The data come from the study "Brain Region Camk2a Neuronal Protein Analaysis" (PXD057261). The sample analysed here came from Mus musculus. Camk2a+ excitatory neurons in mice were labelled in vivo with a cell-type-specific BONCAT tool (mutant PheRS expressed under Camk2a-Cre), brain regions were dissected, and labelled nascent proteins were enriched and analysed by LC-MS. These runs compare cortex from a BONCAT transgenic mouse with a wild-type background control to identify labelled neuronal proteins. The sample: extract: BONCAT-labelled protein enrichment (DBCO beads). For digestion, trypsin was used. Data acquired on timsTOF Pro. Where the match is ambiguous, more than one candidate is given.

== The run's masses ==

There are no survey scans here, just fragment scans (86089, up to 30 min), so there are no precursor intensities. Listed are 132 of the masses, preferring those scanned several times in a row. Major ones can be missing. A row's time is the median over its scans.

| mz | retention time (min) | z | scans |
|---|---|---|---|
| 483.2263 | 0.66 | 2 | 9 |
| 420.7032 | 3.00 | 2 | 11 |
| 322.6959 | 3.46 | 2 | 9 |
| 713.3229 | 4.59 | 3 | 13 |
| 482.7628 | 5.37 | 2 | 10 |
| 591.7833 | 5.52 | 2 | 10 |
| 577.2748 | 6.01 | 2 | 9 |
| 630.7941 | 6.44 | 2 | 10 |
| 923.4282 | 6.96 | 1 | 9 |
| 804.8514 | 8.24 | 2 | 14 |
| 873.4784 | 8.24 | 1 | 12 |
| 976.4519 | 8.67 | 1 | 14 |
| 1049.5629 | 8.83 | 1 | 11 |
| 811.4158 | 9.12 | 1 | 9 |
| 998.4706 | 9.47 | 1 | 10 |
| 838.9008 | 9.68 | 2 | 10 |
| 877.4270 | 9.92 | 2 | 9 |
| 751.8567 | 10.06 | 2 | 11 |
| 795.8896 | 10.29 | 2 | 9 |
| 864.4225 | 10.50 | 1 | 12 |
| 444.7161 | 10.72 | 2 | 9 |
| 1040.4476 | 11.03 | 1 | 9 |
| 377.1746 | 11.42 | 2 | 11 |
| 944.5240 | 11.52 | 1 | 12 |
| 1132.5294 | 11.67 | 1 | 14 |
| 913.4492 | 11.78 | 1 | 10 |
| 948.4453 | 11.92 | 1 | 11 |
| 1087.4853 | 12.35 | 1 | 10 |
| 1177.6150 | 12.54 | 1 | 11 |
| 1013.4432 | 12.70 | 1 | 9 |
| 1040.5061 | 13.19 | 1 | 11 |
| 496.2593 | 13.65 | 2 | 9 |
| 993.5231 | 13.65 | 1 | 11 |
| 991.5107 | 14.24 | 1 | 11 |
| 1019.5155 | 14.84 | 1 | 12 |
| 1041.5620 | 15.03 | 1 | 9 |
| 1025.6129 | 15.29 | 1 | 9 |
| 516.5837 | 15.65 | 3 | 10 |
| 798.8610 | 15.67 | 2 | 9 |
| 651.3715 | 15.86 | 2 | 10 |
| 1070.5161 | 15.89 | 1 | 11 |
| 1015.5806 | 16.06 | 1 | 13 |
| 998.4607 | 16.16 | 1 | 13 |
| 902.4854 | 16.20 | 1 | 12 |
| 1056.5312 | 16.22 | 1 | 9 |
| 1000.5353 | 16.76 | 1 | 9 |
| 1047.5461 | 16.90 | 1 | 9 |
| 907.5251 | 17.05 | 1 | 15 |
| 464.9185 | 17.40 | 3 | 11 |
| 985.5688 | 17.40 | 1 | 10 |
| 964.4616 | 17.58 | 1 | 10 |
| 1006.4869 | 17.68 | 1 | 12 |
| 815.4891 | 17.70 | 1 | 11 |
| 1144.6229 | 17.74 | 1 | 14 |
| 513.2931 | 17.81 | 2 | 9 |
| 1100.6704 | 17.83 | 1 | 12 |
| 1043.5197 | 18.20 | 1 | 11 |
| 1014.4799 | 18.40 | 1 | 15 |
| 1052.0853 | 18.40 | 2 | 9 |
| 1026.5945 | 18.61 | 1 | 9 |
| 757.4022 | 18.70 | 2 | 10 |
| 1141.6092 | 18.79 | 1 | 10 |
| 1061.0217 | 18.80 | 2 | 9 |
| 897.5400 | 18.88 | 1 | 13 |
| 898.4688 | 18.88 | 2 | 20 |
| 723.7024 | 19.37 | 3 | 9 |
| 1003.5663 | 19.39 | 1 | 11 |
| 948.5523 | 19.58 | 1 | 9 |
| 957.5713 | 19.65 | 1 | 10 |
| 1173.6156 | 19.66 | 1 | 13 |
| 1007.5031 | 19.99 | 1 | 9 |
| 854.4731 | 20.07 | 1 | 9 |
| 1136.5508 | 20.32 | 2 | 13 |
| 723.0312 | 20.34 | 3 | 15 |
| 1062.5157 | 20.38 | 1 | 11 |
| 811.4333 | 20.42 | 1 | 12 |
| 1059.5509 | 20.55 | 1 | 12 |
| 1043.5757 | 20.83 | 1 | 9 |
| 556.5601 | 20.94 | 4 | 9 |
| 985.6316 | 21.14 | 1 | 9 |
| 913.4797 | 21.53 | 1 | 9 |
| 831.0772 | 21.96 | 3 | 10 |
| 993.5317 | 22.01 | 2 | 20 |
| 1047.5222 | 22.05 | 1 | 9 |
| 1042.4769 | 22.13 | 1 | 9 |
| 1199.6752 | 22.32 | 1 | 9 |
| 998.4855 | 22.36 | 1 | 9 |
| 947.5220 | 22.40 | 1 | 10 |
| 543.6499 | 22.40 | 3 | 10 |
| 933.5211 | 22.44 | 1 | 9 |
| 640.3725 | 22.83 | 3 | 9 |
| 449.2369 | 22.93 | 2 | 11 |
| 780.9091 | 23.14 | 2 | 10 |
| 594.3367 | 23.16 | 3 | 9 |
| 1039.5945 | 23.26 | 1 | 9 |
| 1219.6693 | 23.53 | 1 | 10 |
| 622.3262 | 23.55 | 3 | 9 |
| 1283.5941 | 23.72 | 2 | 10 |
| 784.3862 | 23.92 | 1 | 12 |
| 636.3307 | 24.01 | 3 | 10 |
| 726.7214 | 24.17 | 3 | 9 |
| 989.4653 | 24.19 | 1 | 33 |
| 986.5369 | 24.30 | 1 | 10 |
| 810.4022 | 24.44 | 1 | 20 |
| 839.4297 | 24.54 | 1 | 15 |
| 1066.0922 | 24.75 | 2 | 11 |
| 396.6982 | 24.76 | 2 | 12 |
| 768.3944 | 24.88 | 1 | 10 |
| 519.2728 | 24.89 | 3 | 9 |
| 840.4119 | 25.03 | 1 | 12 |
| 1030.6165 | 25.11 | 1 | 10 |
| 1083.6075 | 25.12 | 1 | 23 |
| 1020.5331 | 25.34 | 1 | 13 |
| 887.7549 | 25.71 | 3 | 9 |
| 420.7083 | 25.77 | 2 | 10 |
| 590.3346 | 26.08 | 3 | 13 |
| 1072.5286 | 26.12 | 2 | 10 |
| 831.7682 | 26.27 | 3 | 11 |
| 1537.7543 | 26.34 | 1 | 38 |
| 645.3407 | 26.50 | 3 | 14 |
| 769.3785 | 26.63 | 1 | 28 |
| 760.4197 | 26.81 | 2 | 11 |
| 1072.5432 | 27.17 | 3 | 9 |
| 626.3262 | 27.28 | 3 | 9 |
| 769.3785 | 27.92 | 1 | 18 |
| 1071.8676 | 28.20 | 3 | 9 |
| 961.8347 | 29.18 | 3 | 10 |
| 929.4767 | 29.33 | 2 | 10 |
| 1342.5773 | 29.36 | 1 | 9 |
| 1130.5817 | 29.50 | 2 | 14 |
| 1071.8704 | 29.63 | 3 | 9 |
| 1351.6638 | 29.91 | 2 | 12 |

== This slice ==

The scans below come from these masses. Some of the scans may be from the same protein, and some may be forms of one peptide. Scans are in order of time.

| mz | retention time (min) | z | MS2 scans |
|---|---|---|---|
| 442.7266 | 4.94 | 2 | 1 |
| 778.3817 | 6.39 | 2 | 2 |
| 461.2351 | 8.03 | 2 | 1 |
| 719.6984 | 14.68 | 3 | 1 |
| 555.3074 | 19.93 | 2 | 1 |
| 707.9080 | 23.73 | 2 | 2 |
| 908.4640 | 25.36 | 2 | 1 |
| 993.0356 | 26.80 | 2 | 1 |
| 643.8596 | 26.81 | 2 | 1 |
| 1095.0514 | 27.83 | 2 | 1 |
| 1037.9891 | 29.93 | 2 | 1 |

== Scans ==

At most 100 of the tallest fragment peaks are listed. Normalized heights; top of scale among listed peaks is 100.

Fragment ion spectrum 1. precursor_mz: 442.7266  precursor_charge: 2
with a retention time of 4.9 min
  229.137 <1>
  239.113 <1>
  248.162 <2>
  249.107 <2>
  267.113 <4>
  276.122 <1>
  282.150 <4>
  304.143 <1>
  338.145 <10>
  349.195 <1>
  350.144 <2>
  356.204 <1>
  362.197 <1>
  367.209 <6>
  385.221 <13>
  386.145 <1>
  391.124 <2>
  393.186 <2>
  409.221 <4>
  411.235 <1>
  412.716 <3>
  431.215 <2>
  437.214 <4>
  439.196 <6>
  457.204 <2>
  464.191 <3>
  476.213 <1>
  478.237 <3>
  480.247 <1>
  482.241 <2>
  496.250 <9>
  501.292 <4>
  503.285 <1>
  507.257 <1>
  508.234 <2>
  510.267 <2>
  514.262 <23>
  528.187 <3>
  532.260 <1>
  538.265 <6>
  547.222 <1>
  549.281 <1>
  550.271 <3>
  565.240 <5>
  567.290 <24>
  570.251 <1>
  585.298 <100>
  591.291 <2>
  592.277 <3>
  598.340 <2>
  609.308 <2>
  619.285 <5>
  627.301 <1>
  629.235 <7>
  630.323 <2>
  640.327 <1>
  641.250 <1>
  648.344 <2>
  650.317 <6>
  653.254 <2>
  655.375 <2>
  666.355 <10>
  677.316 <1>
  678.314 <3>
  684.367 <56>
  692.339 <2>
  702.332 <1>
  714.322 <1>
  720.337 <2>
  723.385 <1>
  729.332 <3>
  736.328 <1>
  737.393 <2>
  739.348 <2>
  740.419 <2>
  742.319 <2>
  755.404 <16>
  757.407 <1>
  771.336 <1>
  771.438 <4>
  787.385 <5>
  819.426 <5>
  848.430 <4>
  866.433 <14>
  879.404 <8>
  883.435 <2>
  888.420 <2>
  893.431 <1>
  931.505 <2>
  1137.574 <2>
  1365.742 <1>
Proposed peptide: EAVAEHTK
Assignment confidence: 99%
Peak annotations:
m/z 239.113: int HT
m/z 248.162: y2
m/z 338.145: int AEH
m/z 367.209: y3-H2O
m/z 385.221: y3
m/z 437.214: int VAEH
m/z 439.196: int AEHT
m/z 496.250: y4-H2O
m/z 514.262: y4
m/z 567.290: y5-H2O
m/z 585.298: y5
m/z 619.285: b6-H2O
m/z 666.355: y6-H2O
m/z 684.367: y6
m/z 720.337: b7-H2O
m/z 737.393: y7-H2O
m/z 755.404: y7

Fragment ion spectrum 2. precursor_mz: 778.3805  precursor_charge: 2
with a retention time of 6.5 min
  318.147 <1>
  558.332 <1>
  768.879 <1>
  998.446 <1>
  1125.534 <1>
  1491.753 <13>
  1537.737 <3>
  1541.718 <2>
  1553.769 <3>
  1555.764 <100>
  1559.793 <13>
Proposed peptide: GM[+15.9949]IIEHEGDRPASK
Assignment confidence: 60%
Peak annotations:
m/z 318.147: b3
m/z 558.332: y5
m/z 1125.534: y10

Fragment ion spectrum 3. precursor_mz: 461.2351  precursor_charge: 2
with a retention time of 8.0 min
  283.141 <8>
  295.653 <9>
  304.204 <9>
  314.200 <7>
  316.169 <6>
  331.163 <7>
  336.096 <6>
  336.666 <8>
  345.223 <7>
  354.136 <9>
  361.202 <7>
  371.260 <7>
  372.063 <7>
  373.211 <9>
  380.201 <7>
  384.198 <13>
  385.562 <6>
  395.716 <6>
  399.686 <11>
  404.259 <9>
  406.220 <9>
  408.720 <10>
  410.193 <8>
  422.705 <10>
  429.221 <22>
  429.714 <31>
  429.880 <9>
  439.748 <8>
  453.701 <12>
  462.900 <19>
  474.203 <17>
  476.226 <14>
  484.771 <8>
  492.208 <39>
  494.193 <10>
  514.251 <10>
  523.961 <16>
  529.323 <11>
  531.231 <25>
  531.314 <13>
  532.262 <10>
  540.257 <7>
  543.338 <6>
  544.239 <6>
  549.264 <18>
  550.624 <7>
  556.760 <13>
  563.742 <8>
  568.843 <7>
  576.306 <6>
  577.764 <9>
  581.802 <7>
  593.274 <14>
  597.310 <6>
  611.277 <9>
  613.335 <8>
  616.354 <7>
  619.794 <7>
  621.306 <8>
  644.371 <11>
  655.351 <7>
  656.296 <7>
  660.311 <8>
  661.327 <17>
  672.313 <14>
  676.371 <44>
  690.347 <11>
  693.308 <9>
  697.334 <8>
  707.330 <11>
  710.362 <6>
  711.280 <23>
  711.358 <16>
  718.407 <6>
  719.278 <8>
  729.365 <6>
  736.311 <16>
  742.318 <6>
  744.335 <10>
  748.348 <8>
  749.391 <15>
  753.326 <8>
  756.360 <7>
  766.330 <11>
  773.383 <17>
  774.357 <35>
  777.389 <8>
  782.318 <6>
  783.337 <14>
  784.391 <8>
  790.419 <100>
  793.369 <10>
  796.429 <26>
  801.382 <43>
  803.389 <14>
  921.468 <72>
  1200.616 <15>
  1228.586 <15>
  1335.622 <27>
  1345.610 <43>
Proposed peptide: MNFRPEK
Assignment confidence: 60%
Peak annotations:
m/z 373.211: y3
m/z 395.716: y6^2
m/z 549.264: b4
m/z 676.371: y5
m/z 790.419: y6
m/z 921.468: p

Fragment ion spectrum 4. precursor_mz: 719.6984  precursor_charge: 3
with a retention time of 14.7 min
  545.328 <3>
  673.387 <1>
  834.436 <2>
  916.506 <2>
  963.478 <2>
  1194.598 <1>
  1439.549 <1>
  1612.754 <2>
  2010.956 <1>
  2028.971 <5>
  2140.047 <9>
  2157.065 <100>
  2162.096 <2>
Proposed peptide: KGGFTLTEEYDDKQPLTSK
Assignment confidence: 90%
Peak annotations:
m/z 545.328: y5
m/z 673.387: y6
m/z 834.436: b8
m/z 916.506: y8
m/z 963.478: b9
m/z 1194.598: y10
m/z 1612.754: b14
m/z 2010.956: b18
m/z 2028.971: y18
m/z 2157.065: p

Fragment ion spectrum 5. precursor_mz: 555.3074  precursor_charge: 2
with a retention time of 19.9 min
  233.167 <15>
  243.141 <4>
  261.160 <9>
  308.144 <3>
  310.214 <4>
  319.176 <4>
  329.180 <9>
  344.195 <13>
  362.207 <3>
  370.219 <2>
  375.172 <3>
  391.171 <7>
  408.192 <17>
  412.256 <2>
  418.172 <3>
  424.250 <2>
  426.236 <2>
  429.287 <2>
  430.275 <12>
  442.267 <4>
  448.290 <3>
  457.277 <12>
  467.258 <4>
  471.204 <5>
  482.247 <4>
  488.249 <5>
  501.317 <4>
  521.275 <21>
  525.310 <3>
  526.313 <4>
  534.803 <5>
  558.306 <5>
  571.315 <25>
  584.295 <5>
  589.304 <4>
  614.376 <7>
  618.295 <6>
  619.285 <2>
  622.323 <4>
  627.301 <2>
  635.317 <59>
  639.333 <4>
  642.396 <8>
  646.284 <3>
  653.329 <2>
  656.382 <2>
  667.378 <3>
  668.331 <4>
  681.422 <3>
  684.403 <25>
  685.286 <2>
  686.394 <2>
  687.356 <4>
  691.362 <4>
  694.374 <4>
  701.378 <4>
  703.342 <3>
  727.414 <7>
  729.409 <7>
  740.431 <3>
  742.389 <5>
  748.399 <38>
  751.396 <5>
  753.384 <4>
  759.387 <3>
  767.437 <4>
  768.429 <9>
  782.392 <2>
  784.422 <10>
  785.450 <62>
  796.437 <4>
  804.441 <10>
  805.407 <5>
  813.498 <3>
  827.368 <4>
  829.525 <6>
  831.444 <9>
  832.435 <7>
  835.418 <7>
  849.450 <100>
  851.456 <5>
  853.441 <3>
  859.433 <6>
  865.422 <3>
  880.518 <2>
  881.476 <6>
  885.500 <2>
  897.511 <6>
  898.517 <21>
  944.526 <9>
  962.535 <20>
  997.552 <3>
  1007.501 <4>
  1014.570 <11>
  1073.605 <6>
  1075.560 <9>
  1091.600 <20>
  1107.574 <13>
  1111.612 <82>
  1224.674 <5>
Proposed peptide: FLTLNIM[+15.9949]NK
Assignment confidence: 99%
Peak annotations:
m/z 233.167: a2
m/z 261.160: b2
m/z 329.180: int TLN
m/z 344.195: b3-H2O
m/z 362.207: b3
m/z 375.172: int NIM[+15.9949]
m/z 408.192: y3
m/z 442.267: int LTLN
m/z 457.277: b4-H2O
m/z 521.275: y4
m/z 571.315: y5-CH4SO
m/z 618.295: y5-NH3
m/z 635.317: y5
m/z 684.403: b6-H2O
m/z 748.399: y6
m/z 785.450: y7-CH4SO
m/z 831.444: b7-H2O
m/z 832.435: b7-NH3
m/z 849.450: b7
m/z 944.526: y8-H2O
m/z 962.535: y8

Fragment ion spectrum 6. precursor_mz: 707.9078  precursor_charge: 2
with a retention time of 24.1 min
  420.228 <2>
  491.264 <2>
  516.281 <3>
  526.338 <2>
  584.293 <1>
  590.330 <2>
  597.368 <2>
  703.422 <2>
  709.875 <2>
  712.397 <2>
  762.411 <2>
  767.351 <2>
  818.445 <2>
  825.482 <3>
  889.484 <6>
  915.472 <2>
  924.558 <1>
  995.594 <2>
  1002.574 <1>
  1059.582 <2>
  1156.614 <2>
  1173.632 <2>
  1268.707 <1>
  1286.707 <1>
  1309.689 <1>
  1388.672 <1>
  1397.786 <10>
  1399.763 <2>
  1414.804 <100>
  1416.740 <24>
Proposed peptide: KLNGLADLVAC[+57.0215]IK
Assignment confidence: 99%
Peak annotations:
m/z 420.228: y3
m/z 491.264: y4
m/z 526.338: b5
m/z 590.330: y5
m/z 597.368: b6
m/z 703.422: y6
m/z 712.397: b7
m/z 818.445: y7
m/z 825.482: b8
m/z 889.484: y8
m/z 924.558: b9
m/z 995.594: b10
m/z 1002.574: y9
m/z 1059.582: y10
m/z 1156.614: y11-NH3
m/z 1173.632: y11
m/z 1268.707: b12
m/z 1286.707: y12
m/z 1414.804: p

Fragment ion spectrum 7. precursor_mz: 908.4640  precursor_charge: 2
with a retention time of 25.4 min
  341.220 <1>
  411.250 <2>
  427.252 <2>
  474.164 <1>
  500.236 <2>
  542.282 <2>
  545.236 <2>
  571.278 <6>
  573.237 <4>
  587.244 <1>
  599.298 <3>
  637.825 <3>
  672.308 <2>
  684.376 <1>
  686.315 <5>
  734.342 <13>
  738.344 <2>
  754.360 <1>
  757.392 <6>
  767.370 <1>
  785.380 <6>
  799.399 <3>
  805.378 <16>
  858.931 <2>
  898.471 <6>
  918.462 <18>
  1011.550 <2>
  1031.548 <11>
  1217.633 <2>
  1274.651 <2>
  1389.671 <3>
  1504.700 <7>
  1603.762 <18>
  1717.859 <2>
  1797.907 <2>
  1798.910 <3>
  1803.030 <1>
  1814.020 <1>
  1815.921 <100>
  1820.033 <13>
Proposed peptide: VLVDDGWILAYC[+57.0215]HVR
Assignment confidence: 99%
Peak annotations:
m/z 411.250: y3
m/z 427.252: b4
m/z 474.164: int DDGW
m/z 542.282: b5
m/z 571.278: y4
m/z 599.298: b6
m/z 637.825: y10^2
m/z 734.342: y5
m/z 757.392: a7
m/z 767.370: b7-H2O
m/z 785.380: b7
m/z 805.378: y6
m/z 858.931: y14^2
m/z 898.471: b8
m/z 918.462: y7
m/z 1011.550: b9
m/z 1031.548: y8
m/z 1217.633: y9
m/z 1274.651: y10
m/z 1389.671: y11
m/z 1504.700: y12
m/z 1603.762: y13
m/z 1815.921: p

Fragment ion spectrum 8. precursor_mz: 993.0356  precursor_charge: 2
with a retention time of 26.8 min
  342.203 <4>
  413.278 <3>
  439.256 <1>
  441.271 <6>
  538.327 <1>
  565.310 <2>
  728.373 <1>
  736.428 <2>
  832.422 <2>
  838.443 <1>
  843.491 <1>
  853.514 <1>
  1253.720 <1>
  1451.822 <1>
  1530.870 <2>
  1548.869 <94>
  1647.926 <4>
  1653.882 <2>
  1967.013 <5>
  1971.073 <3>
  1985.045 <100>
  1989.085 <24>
Proposed peptide: HSNLLYVNVIGLADDSVR
Assignment confidence: 60%
Peak annotations:
m/z 565.310: b5
m/z 728.373: b6
m/z 832.422: y8
m/z 1985.045: p

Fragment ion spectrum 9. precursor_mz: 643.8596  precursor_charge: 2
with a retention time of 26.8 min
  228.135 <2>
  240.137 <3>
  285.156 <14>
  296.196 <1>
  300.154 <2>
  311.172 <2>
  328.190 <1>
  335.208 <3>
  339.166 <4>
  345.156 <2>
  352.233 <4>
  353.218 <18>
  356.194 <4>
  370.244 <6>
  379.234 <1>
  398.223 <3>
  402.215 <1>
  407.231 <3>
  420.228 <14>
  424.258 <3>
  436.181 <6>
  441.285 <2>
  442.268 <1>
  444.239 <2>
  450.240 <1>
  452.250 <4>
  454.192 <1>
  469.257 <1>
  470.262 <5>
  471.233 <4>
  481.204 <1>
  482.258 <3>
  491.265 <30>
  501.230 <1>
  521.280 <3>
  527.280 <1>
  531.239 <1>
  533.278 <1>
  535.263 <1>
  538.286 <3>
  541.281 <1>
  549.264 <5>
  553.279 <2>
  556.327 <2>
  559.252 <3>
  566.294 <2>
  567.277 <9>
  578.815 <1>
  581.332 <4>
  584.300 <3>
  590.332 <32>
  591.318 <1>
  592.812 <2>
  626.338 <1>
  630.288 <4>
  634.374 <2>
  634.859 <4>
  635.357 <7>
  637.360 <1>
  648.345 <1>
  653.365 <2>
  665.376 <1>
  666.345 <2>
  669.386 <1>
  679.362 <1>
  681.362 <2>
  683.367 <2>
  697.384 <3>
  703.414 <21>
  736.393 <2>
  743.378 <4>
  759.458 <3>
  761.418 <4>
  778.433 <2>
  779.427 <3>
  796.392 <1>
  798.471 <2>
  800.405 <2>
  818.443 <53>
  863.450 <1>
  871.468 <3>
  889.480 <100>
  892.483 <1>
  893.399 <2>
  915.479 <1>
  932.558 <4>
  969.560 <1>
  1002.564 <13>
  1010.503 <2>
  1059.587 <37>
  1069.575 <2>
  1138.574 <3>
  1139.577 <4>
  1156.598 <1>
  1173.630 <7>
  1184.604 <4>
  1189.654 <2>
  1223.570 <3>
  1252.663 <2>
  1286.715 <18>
Compared with scan 6, the neutral mass is about 128.10 Da lighter. Recurring here: scan 6's y4, y5, y6, y7, y8, y9, y10 and y11. Shifted by that mass: that scan's b7 to 584.300 (b6 here), b8 to 697.384 (b7 here).
Proposed peptide: LNGLADLVAC[+57.0215]IK
Assignment confidence: 99%
Peak annotations:
m/z 228.135: b2
m/z 285.156: b3
m/z 300.154: int LAD
m/z 345.156: int AC[+57.0215]I
m/z 356.194: int NGLA
m/z 402.215: y3-H2O
m/z 420.228: y3
m/z 452.250: b5-NH3
m/z 491.265: y4
m/z 566.294: b6-H2O
m/z 567.277: b6-NH3
m/z 584.300: b6
m/z 590.332: y5
m/z 634.859: p-H2O^2
m/z 697.384: b7
m/z 703.414: y6
m/z 779.427: b8-NH3
m/z 818.443: y7
m/z 871.468: y8-H2O
m/z 889.480: y8
m/z 1002.564: y9
m/z 1010.503: b10-NH3
m/z 1059.587: y10
m/z 1156.598: y11-NH3
m/z 1173.630: y11
m/z 1286.715: p

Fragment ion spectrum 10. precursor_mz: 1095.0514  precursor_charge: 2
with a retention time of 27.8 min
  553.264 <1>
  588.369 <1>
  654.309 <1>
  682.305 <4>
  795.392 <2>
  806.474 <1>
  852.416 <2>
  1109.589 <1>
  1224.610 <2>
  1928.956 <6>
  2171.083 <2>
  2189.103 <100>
Proposed peptide: FLYEELGLDSTDAFEALKK
Assignment confidence: 99%
Peak annotations:
m/z 553.264: b4
m/z 588.369: y5
m/z 654.309: a5
m/z 682.305: b5
m/z 795.392: b6
m/z 806.474: y7
m/z 852.416: b7
m/z 1109.589: y10
m/z 1224.610: y11
m/z 1928.956: y17
m/z 2189.103: p

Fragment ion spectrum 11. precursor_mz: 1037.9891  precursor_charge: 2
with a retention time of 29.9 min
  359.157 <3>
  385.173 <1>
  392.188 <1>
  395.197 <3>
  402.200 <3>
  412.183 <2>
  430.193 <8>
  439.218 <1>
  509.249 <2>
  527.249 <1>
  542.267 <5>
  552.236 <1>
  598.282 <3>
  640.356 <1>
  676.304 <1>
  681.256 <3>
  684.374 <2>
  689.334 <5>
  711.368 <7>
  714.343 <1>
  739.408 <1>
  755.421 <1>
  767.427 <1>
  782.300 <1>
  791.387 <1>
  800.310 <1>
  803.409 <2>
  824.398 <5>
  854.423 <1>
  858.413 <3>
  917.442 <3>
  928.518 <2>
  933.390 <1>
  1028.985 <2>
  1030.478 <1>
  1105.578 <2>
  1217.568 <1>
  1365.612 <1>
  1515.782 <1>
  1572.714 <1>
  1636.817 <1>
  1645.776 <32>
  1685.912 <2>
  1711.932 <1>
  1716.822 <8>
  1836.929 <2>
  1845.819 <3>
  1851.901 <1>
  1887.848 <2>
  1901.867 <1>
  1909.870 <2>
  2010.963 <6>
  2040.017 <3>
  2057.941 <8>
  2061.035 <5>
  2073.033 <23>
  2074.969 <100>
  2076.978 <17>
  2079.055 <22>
Proposed peptide: TAADAPAIM[+15.9949]NWDLFFTM[+15.9949]K
Assignment confidence: 99%
Peak annotations:
m/z 359.157: b4
m/z 395.197: y3
m/z 402.200: a5
m/z 412.183: b5-H2O
m/z 430.193: b5
m/z 527.249: b6
m/z 542.267: y4
m/z 598.282: b7
m/z 689.334: y5
m/z 711.368: b8
m/z 858.413: b9
m/z 917.442: y7
m/z 1028.985: p-H2O^2
m/z 1217.568: y9
m/z 1645.776: y13
m/z 1716.822: y14
m/z 2074.969: p

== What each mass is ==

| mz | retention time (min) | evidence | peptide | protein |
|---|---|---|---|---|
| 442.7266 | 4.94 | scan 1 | EAVAEHTK | Prepl |
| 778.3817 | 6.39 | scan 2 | GM[+15.9949]IIEHEGDRPASK (uncertain) | Slc8a1, if the peptide is right |
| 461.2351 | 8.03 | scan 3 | MNFRPEK (uncertain) | Prepl, if the peptide is right |
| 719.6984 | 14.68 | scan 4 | KGGFTLTEEYDDKQPLTSK | a variant or close relative of Slc8a1 |
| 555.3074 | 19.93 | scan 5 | FLTLNIM[+15.9949]NK | Prepl |
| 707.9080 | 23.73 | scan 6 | KLNGLADLVAC[+57.0215]IK | Prepl |
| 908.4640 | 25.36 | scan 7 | VLVDDGWILAYC[+57.0215]HVR | Prepl |
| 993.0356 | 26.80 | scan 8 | HSNLLYVNVIGLADDSVR (uncertain) | Prepl, if the peptide is right |
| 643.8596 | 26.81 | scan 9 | LNGLADLVAC[+57.0215]IK | Prepl |
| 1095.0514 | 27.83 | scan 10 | FLYEELGLDSTDAFEALKK | Prepl |
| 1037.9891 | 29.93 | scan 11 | TAADAPAIM[+15.9949]NWDLFFTM[+15.9949]K | Prepl |

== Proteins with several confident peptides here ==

- Scans 1, 5, 6, 7, 9, 10 and 11: 7 peptides of Prolyl endopeptidase-like (Prepl, Q8C167). These scans cover residues 262-270, 325-342, 494-508, 526-538, 660-667 and 703-721 of its 725 residues. Scans 3 and 8 may belong here too.